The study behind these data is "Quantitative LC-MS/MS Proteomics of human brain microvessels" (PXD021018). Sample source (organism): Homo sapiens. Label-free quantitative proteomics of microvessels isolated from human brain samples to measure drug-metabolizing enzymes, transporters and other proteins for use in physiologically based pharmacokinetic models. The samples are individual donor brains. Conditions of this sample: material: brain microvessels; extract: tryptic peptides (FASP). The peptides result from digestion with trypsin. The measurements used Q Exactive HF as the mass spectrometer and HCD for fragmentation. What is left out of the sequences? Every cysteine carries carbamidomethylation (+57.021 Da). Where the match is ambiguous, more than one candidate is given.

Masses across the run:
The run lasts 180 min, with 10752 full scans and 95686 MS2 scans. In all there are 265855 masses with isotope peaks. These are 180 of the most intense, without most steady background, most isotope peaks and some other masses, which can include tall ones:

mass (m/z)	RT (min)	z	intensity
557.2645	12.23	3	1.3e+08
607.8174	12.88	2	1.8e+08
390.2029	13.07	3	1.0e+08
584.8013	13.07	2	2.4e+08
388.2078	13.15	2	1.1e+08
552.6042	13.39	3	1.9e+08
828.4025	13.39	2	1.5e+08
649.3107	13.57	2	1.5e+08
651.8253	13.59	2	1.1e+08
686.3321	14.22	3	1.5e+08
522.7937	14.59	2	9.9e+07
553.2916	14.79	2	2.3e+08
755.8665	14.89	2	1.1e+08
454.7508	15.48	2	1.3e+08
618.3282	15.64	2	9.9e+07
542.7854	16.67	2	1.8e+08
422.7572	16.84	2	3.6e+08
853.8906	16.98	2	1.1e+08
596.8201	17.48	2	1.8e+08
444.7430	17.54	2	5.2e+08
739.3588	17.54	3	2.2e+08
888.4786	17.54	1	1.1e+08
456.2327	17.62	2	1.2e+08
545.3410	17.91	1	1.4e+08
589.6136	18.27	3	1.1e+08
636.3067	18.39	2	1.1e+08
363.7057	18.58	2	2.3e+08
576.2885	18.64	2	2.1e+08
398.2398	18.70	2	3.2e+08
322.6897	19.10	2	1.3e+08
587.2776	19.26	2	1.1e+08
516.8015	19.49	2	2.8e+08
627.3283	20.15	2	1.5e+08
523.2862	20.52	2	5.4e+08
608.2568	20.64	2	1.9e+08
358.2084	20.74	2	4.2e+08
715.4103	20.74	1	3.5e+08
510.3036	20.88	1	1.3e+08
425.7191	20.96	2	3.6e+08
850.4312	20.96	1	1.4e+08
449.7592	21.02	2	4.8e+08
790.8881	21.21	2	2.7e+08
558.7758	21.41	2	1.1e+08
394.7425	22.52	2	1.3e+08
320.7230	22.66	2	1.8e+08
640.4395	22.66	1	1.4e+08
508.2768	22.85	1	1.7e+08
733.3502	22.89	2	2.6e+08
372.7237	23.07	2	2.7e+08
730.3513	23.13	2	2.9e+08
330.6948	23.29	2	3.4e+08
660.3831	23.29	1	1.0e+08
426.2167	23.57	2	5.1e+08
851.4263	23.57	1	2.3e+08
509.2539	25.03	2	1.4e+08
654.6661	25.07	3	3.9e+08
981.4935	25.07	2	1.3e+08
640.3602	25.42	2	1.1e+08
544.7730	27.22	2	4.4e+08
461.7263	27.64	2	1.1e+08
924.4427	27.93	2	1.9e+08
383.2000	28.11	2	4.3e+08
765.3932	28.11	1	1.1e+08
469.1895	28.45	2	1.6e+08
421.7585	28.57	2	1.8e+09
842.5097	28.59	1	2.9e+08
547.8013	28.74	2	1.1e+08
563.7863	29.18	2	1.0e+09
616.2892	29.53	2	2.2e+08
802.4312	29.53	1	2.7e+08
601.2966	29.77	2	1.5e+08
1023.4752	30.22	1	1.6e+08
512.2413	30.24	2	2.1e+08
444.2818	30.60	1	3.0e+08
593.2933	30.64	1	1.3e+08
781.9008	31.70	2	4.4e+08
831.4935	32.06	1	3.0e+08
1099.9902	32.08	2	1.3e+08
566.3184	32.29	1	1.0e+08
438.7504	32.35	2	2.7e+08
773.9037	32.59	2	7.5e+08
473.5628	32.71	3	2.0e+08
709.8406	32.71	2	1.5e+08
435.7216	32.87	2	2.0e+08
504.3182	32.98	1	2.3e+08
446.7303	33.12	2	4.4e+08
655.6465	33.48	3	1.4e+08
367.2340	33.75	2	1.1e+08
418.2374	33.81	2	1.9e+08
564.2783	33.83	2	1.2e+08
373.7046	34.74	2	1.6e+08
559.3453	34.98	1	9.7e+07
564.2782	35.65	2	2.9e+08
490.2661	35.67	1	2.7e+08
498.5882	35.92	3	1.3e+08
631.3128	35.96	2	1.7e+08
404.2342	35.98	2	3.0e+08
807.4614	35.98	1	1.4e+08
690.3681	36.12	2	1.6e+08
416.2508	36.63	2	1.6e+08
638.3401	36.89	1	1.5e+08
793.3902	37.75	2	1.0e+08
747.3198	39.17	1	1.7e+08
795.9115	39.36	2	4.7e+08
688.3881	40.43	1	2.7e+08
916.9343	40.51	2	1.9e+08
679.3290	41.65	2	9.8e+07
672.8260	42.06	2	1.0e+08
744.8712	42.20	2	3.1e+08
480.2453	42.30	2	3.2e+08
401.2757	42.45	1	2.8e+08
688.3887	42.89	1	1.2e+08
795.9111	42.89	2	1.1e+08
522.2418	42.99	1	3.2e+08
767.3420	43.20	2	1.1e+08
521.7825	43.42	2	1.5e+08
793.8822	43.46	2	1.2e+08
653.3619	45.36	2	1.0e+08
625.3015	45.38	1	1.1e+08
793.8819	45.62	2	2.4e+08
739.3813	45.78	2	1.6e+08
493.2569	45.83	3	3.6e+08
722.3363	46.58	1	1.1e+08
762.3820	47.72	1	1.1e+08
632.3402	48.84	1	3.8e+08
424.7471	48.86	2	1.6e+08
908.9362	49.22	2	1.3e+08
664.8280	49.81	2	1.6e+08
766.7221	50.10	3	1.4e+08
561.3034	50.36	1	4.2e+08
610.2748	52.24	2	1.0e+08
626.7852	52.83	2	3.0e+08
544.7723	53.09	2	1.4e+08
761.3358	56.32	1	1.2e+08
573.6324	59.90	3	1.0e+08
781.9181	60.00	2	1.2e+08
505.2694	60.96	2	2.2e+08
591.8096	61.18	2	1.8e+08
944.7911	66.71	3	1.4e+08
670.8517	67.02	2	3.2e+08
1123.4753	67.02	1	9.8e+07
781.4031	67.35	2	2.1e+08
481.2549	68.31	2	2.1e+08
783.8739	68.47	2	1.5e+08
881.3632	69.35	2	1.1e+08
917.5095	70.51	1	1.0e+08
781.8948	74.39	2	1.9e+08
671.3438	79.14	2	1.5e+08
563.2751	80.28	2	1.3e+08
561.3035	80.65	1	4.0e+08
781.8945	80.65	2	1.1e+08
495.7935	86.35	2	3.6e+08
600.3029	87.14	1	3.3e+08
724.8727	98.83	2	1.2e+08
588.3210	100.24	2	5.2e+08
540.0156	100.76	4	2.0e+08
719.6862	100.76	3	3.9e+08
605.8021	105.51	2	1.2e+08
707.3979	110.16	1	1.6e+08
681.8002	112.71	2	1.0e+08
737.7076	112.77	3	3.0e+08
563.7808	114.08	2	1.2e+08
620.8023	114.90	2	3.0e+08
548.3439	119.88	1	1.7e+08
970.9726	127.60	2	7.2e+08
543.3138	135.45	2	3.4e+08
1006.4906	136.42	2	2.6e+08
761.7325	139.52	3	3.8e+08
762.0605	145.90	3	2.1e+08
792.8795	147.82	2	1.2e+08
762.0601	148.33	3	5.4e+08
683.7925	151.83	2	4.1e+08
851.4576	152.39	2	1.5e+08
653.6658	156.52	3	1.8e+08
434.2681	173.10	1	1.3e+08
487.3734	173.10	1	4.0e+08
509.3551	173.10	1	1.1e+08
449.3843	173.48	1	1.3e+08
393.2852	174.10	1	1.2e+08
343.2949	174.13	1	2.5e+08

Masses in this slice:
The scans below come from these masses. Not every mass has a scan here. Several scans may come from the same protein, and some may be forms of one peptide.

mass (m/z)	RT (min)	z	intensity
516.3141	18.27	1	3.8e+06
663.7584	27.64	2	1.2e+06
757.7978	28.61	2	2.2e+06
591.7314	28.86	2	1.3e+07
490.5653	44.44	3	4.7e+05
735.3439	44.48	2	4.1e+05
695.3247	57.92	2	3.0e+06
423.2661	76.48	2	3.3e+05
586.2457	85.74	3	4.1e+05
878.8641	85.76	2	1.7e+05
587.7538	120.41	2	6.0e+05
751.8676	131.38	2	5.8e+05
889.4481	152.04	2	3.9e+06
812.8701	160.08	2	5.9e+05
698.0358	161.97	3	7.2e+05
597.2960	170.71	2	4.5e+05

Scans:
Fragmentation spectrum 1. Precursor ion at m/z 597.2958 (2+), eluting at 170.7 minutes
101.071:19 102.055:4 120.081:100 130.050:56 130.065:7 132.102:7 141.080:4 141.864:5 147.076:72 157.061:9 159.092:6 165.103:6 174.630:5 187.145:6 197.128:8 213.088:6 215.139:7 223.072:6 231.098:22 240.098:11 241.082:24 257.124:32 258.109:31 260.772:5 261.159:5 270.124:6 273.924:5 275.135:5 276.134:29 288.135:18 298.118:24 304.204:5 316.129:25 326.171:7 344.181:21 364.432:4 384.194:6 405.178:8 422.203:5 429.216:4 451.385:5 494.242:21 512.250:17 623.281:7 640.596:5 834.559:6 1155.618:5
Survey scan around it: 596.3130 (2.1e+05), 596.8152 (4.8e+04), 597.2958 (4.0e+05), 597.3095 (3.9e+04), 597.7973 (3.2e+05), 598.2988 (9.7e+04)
Ions assigned:
147.08: y1
275.14: y2
422.20: y3
316.13: b2
429.22: b3
130.05: y1-NH3
257.12: y2-H2O
258.11: y2-NH3
405.18: y3-NH3
298.12: b2-H2O
512.25: b4-H2O
102.06: a1
288.14: a2
187.15: internal LT-CO
197.13: internal LT-H2O
213.09: internal TE-H2O
215.14: internal LT
231.10: internal TE
261.16: internal LF
276.13: internal FQ
326.17: internal LTE-H2O
344.18: internal LTE
101.07: imm Q
120.08: imm F
159.09: imm W
Interpretation: EWLTELFQQ (0.99)
From: Eukaryotic translation initiation factor 4 gamma 2 (EIF4G2, P78344)

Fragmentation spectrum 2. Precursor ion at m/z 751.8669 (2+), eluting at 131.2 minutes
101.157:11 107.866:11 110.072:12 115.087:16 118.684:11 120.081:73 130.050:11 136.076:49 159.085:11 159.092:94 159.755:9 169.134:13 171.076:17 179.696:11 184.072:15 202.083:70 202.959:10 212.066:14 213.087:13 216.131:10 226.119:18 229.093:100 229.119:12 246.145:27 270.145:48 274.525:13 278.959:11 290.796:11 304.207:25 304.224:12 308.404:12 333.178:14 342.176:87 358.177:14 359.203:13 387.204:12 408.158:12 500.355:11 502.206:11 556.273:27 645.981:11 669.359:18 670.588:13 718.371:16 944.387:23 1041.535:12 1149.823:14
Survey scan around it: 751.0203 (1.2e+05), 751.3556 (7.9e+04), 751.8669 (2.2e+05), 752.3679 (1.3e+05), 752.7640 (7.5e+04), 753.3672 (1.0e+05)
Ions assigned:
246.15: y2
333.18: y3
229.09: b2
342.18: b3
502.21: b4
944.39: b9
229.12: y2-NH3
212.07: b2-NH3
556.27: internal PSGSNI
Interpretation: NNLCPSGSNIISNL (0.90)
From: CD81 antigen (CD81, P60033)

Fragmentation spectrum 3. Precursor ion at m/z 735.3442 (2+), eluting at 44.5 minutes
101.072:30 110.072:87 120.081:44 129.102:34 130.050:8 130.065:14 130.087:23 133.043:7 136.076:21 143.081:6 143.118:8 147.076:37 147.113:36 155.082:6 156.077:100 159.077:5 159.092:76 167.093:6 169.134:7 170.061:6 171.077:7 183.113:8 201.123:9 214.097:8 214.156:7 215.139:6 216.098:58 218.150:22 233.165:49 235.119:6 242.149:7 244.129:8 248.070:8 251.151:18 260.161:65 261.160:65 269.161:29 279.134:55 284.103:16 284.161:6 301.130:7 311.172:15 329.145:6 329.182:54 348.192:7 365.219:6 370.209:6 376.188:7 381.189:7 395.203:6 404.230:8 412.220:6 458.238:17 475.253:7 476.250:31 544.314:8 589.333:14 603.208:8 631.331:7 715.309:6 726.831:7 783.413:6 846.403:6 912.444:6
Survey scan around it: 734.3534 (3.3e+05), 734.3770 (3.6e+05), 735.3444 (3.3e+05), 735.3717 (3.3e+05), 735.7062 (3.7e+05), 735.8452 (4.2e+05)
Ions assigned:
147.11: y1
218.15: y2
404.23: y3
783.41: y6
301.13: b2
129.10: y1-H2O
130.09: y1-NH3
201.12: y2-NH3
284.10: b2-NH3
726.83: precursor-NH3^2
101.07: imm Q
110.07: imm H
159.09: imm W
Interpretation: WNQEEHIEWAK (0.85)
From: Endoplasmic reticulum lectin 1 (ERLEC1, Q96DZ1)

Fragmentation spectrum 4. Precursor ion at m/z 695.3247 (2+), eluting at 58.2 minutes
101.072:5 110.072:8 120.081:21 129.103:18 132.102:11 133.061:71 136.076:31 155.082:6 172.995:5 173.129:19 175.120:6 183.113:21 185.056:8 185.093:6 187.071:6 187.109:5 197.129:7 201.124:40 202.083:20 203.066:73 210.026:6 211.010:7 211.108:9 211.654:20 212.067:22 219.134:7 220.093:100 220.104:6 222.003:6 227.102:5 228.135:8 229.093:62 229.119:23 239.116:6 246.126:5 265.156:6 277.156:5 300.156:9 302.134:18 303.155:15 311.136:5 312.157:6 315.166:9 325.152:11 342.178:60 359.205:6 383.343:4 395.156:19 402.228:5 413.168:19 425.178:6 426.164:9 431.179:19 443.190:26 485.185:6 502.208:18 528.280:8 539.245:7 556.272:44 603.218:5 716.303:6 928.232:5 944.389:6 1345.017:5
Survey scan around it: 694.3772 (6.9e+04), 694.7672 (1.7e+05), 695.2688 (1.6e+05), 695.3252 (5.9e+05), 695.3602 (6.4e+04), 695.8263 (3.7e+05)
Against scan 2, the neutral mass is about 113.08 Da lighter. The peaks in common include scan 2's b2, b3, b4 and b9. Moved by the same mass: that scan's y2 to 133.06 (y1 here), y3 to 220.09 (y2 here).
Ions assigned:
133.06: y1
220.09: y2
229.09: b2
342.18: b3
502.21: b4
944.39: b9
202.08: y2-H2O
203.07: y2-NH3
315.17: y3-H2O
212.07: b2-NH3
325.15: b3-NH3
485.19: b4-NH3
173.13: internal IS-CO
183.11: internal IS-H2O
185.09: internal PS
201.12: internal IS
228.14: internal NL
443.19: internal PSGSN
556.27: internal PSGSNI
Interpretation: NNLCPSGSNIISN (0.99)
From: CD81 antigen (CD81, P60033)

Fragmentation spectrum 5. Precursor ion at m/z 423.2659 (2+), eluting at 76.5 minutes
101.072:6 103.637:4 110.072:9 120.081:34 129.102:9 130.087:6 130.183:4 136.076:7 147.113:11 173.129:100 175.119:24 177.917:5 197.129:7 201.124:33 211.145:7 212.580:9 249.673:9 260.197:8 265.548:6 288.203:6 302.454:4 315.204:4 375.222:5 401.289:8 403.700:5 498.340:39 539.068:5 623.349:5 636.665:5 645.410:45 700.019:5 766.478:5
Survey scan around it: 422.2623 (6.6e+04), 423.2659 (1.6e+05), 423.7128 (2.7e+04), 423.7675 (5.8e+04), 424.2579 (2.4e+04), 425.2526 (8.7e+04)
Ions assigned:
175.12: y1
288.20: y2
401.29: y3
498.34: y4
249.67: y4^2
645.41: y5
201.12: b2
173.13: a2
211.15: internal PI
120.08: imm F
Interpretation: TVFPILR (0.99)
From: Exocyst complex component 7 (EXOC7, Q9UPT5)

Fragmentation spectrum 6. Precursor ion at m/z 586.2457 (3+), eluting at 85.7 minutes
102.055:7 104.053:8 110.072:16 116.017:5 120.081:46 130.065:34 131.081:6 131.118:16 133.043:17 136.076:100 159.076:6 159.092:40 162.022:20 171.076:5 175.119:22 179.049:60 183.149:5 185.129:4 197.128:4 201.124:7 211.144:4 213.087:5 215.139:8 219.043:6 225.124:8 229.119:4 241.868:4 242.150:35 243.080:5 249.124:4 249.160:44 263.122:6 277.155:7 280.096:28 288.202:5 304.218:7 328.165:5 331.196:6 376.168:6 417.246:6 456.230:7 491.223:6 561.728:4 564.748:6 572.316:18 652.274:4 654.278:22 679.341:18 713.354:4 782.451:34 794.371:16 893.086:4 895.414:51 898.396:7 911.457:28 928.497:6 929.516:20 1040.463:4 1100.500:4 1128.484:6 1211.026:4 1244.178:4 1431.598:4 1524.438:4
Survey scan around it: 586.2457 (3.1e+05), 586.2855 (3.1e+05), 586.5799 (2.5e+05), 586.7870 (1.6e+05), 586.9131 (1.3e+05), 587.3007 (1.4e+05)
Ions assigned:
179.05: y1
280.10: y2
263.12: b4^2
654.28: b5
376.17: b6^2
898.40: b7
1128.48: b9
564.75: b9^2
491.22: b8-H2O^2
1100.50: a9
102.06: imm E
110.07: imm H
120.08: imm F
133.04: imm C(cam)
136.08: imm Y
159.09: imm W
Interpretation: RHCAEPFTEYWTC (0.99)
From: NADH dehydrogenase [ubiquinone] 1 alpha subcomplex subunit 8 (NDUFA8, P51970)

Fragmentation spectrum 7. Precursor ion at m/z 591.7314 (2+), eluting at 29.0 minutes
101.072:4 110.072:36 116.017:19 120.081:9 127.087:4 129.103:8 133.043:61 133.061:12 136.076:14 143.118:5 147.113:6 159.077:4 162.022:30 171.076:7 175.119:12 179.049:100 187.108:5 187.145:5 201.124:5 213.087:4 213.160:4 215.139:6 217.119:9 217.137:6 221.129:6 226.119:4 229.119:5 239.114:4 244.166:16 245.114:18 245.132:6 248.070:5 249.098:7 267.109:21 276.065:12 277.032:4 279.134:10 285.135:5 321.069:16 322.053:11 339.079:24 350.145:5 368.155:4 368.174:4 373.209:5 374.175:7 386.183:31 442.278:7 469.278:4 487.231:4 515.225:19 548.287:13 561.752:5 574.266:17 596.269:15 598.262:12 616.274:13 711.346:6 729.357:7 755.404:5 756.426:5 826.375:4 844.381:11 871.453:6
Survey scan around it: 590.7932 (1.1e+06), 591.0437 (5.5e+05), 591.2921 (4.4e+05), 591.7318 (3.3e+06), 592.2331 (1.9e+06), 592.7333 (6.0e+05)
Ions assigned:
179.05: y1
339.08: y2
386.18: b3
515.23: b4
616.27: b5
729.36: b6
844.38: b7
321.07: y2-H2O
368.17: b3-H2O
598.26: b5-H2O
711.35: b6-H2O
826.38: b7-H2O
221.13: a2
487.23: a4
350.15: internal HET-H2O
368.16: internal HET
110.07: imm H
120.08: imm F
133.04: imm C(cam)
Interpretation: TFHETLDCC (0.99)
From: CD81 antigen (CD81, P60033)

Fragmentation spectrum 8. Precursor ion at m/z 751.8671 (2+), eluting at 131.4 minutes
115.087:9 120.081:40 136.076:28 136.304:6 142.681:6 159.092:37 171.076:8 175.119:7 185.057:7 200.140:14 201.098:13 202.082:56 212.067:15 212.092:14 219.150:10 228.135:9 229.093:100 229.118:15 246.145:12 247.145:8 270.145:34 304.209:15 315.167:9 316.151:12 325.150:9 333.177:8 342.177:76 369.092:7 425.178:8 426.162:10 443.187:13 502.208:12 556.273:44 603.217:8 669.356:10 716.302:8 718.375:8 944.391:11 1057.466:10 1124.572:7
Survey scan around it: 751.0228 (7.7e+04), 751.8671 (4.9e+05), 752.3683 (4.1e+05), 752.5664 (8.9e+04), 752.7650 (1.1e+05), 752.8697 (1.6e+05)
The same precursor as scan 2 and at about the same time. Recurring here: that scan's b2, b3, b4, b9, y2 and y3.
Ions assigned:
246.15: y2
333.18: y3
229.09: b2
342.18: b3
502.21: b4
944.39: b9
1057.47: b10
228.14: y2-H2O
229.12: y2-NH3
315.17: y3-H2O
316.15: y3-NH3
212.07: b2-NH3
325.15: b3-NH3
201.10: a2
202.08: internal SN
443.19: internal PSGSN
556.27: internal PSGSNI
Interpretation: NNLCPSGSNIISNL (0.99)
From: CD81 antigen (CD81, P60033)

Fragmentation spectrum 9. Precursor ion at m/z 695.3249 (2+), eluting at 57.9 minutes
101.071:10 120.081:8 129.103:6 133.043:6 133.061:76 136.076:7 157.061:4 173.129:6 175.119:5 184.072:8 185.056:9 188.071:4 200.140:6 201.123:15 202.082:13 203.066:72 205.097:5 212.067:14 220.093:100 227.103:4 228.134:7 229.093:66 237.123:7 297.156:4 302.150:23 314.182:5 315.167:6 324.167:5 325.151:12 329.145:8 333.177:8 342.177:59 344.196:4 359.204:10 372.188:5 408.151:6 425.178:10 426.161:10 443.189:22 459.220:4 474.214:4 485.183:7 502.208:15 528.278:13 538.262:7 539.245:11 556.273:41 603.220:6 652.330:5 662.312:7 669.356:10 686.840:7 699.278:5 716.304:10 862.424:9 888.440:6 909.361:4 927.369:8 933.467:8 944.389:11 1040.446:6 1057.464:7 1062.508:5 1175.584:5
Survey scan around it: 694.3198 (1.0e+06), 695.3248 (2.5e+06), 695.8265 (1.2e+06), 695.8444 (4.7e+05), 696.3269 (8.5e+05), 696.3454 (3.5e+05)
Same precursor as scan 4 and at about the same time. Recurring here: scan 4's b2, b3, b4, b9, y1 and y2.
Ions assigned:
133.06: y1
220.09: y2
333.18: y3
888.44: y9
229.09: b2
342.18: b3
502.21: b4
944.39: b9
1057.46: b10
202.08: y2-H2O
203.07: y2-NH3
315.17: y3-H2O
212.07: b2-NH3
324.17: b3-H2O
325.15: b3-NH3
485.18: b4-NH3
927.37: b9-NH3
1040.45: b10-NH3
314.18: a3
474.21: a4
173.13: internal IS-CO
200.14: internal NL-CO
201.12: internal IS
228.13: internal NL
329.15: internal PSGS
372.19: internal GSNI
443.19: internal PSGSN
556.27: internal PSGSNI
133.04: imm C(cam)
Interpretation: NNLCPSGSNIISN (0.99)
From: CD81 antigen (CD81, P60033)

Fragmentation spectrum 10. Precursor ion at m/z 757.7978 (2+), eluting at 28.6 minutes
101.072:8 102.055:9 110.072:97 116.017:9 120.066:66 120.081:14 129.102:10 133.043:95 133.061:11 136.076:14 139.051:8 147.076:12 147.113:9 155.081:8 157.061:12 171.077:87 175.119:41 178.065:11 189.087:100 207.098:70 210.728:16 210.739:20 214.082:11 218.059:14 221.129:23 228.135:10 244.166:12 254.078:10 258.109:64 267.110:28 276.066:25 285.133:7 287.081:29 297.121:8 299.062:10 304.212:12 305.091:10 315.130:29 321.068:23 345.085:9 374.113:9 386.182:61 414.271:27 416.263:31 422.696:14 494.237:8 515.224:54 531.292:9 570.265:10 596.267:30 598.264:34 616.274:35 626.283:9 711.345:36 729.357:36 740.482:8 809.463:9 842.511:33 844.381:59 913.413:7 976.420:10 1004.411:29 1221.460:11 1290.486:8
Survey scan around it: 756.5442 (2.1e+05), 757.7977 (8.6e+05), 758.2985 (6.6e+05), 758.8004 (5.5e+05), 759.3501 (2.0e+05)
Compared with scan 7, the neutral mass is about 332.13 Da heavier. Recurring here: scan 7's b3, b4, b5, b6 and b7.
Ions assigned:
120.07: y1
207.10: y2
386.18: b3
515.22: b4
616.27: b5
729.36: b6
844.38: b7
422.70: b7^2
1004.41: b8
1221.46: b10
102.06: y1-H2O
189.09: y2-H2O
598.26: b5-H2O
711.35: b6-H2O
1290.49: b11-H2O
221.13: a2
976.42: a8
218.06: internal CG
267.11: internal HE
276.07: internal DC
285.13: internal FH
287.08: internal CGS-H2O
305.09: internal CGS
321.07: internal CC
110.07: imm H
120.08: imm F
133.04: imm C(cam)
Interpretation: TFHETLDCCGSST (0.99)
From: CD81 antigen (CD81, P60033)

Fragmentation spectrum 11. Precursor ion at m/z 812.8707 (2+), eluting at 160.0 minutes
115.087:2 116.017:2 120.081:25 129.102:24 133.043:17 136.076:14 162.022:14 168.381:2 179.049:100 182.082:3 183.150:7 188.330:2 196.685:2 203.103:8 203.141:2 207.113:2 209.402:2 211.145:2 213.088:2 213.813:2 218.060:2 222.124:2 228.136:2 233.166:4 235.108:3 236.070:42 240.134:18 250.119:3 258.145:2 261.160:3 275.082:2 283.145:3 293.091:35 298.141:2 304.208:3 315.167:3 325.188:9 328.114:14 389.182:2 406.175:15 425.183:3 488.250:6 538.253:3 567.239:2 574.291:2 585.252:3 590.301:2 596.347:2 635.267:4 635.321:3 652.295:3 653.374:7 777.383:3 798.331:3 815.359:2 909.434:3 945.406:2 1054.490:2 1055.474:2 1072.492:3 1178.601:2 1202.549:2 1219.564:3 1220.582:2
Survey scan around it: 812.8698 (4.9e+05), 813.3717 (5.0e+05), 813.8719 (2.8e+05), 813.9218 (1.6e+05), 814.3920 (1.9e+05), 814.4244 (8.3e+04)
Ions assigned:
179.05: y1
236.07: y2
293.09: y3
406.18: y4
258.15: b2
585.25: b5
909.43: b8
1072.49: b9
1219.56: b10
218.06: y2-H2O
275.08: y3-H2O
240.13: b2-H2O
567.24: b5-H2O
777.38: b7-H2O
1054.49: b9-H2O
1055.47: b9-NH3
183.15: internal PL-CO
211.15: internal PL
213.09: internal PD
228.14: internal LN
233.17: internal FL-CO
261.16: internal FL
325.19: internal PLN
328.11: internal PDD
425.18: internal NYF
488.25: internal PLNY
538.25: internal PDDPL
635.32: internal PLNYF
652.30: internal PDDPLN
120.08: imm F
133.04: imm C(cam)
136.08: imm Y
Interpretation: EKPDDPLNYFLGGC (0.99)
From: NADH dehydrogenase [ubiquinone] 1 alpha subcomplex subunit 11 (NDUFA11, Q86Y39)

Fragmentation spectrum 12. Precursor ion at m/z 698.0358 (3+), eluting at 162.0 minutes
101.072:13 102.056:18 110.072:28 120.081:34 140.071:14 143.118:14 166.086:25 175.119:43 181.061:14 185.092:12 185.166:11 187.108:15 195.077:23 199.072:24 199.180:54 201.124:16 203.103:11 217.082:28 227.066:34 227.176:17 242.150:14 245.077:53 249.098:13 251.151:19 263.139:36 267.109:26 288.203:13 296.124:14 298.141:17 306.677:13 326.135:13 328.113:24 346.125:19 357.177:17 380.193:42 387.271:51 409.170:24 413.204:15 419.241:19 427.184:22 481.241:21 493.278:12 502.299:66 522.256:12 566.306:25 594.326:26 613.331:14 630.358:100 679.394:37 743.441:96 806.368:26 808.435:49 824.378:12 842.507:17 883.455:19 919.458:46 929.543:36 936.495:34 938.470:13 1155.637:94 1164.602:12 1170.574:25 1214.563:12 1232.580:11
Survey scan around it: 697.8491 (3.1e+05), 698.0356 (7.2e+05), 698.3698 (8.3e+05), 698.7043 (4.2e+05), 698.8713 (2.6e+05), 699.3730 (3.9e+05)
Ions assigned:
175.12: y1
288.20: y2
387.27: y3
502.30: y4
630.36: y5
743.44: y6
842.51: y7
929.54: y8
1155.64: y10
245.08: b2
824.38: b7
613.33: y5-NH3
306.68: y5-H2O^2
227.07: b2-H2O
326.14: b3-H2O
427.18: b4-H2O
806.37: b7-H2O
919.46: b8-H2O
1232.58: b11-H2O
102.06: a1
217.08: a2
187.11: internal SV
201.12: internal VT
242.15: internal LQ
249.10: internal EH-H2O
251.15: internal HL
267.11: internal EH
357.18: internal LQD
380.19: internal LEH
413.20: internal PESV
481.24: internal TLEH
493.28: internal LEHL
101.07: imm Q
110.07: imm H
Interpretation: EDVTLEHLPESVLQDVIR (0.99)
From: Exocyst complex component 7 (EXOC7, Q9UPT5)

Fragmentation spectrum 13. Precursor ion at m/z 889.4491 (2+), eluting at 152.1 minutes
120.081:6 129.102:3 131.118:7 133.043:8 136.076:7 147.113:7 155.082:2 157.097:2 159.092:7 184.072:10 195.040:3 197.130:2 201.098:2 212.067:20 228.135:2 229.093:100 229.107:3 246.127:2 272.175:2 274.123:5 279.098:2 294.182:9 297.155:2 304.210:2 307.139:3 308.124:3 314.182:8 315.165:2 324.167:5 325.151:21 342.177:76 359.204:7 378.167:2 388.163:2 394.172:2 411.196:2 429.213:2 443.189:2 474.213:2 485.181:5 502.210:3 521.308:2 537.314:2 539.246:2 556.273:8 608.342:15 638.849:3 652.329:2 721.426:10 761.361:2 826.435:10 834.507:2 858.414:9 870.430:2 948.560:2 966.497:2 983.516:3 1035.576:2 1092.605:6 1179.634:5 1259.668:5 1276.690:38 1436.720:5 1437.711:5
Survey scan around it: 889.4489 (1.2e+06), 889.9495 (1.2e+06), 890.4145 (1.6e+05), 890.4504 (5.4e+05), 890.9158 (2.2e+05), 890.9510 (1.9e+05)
Compared with scan 8, the neutral mass is about 275.16 Da heavier. Shared peaks include scan 8's b2, b3 and b4. Moved by the same mass: scan 8's y2 to 521.31 (y4 here), y3 to 608.34 (y5 here).
Ions assigned:
147.11: y1
294.18: y2
521.31: y4
608.34: y5
721.43: y6
834.51: y7
948.56: y8
1035.58: y9
1092.61: y10
1179.63: y11
1276.69: y12
638.85: y12^2
1436.72: y13
229.09: b2
342.18: b3
502.21: b4
129.10: y1-H2O
1259.67: y12-NH3
212.07: b2-NH3
324.17: b3-H2O
325.15: b3-NH3
485.18: b4-NH3
201.10: a2
314.18: a3
474.21: a4
228.14: internal NL
246.13: internal LC-CO
274.12: internal LC
297.16: internal SNI-H2O
315.17: internal SNI
388.16: internal NLC
443.19: internal PSGSN
556.27: internal PSGSNI
120.08: imm F
133.04: imm C(cam)
1437.71: y13 isotope
Interpretation: NNLCPSGSNIISNLFK (0.99)
From: CD81 antigen (CD81, P60033)

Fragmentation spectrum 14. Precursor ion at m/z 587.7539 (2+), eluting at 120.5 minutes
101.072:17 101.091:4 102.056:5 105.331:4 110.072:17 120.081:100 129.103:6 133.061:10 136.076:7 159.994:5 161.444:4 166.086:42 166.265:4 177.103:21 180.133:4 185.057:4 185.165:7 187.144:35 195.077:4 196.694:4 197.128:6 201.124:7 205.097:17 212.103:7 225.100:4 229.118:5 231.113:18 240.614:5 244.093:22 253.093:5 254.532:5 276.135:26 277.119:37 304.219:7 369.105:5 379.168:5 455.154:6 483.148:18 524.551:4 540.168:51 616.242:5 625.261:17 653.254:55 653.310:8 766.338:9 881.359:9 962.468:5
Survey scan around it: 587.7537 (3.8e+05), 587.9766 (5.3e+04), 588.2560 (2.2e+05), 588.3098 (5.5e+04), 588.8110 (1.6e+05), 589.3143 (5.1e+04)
Ions assigned:
166.09: y1
483.15: b4
540.17: b5
653.25: b6
766.34: b7
881.36: b8
276.14: y2-H2O
277.12: y2-NH3
455.15: a4
625.26: a6
201.12: internal LD-CO
225.10: internal DH-CO
229.12: internal LD
244.09: internal DQ
253.09: internal DH
101.07: imm Q
110.07: imm H
120.08: imm F
Interpretation: DDDHGILDQF (0.99)
From: PALM2-AKAP2 fusion protein (PALM2AKAP2, Q9Y2D5)

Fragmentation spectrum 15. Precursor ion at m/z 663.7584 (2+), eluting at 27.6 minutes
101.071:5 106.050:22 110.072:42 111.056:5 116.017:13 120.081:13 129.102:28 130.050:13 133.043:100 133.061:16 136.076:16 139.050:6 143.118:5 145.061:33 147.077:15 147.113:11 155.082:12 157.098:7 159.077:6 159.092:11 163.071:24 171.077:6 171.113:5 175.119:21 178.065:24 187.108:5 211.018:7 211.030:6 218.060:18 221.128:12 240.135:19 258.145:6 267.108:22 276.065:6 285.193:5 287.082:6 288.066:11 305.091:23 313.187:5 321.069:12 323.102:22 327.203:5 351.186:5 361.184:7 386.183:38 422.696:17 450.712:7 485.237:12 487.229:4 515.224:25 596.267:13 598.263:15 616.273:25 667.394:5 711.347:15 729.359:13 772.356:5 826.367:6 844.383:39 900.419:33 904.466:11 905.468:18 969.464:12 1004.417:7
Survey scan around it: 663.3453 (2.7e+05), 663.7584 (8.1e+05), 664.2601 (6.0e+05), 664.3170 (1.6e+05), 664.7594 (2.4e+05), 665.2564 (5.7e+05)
Relative to scan 7, the neutral mass is about 144.05 Da heavier. Shared peaks include scan 7's b3, b4, b5, b6 and b7. Moved by the same mass: that scan's y1 to 323.10 (y3 here).
Ions assigned:
106.05: y1
163.07: y2
323.10: y3
386.18: b3
515.22: b4
616.27: b5
729.36: b6
844.38: b7
422.70: b7^2
1004.42: b8
145.06: y2-H2O
305.09: y3-H2O
598.26: b5-H2O
711.35: b6-H2O
826.37: b7-H2O
221.13: a2
487.23: a4
110.07: imm H
120.08: imm F
133.04: imm C(cam)
Interpretation: TFHETLDCCGS (0.99)
From: CD81 antigen (CD81, P60033)

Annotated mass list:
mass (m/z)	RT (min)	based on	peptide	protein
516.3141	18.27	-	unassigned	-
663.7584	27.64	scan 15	TFHETLDCCGS	CD81
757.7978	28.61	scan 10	TFHETLDCCGSST	CD81
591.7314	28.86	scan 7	TFHETLDCC	CD81
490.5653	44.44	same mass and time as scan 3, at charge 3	WNQEEHIEWAK	ERLEC1
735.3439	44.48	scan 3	WNQEEHIEWAK	ERLEC1
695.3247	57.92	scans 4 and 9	NNLCPSGSNIISN	CD81
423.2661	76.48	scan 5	TVFPILR	EXOC7
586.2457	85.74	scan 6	RHCAEPFTEYWTC	NDUFA8
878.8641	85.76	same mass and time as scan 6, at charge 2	RHCAEPFTEYWTC	NDUFA8
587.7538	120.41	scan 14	DDDHGILDQF	PALM2AKAP2
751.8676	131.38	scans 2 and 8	NNLCPSGSNIISNL	CD81
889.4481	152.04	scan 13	NNLCPSGSNIISNLFK	CD81
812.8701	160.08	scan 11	EKPDDPLNYFLGGC	NDUFA11
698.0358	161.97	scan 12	EDVTLEHLPESVLQDVIR	EXOC7
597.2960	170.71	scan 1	EWLTELFQQ	EIF4G2

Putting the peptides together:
- Scans 2, 4, 7, 8, 9, 10, 13 and 15: 6 peptides of CD81 antigen (CD81, P60033). These scans cover residues 149-161 and 172-187 of its 236 residues.
- Scans 5 and 12: 2 peptides of Exocyst complex component 7 (EXOC7, Q9UPT5). These scans cover residues 184-201 and 431-437 of its 735 residues.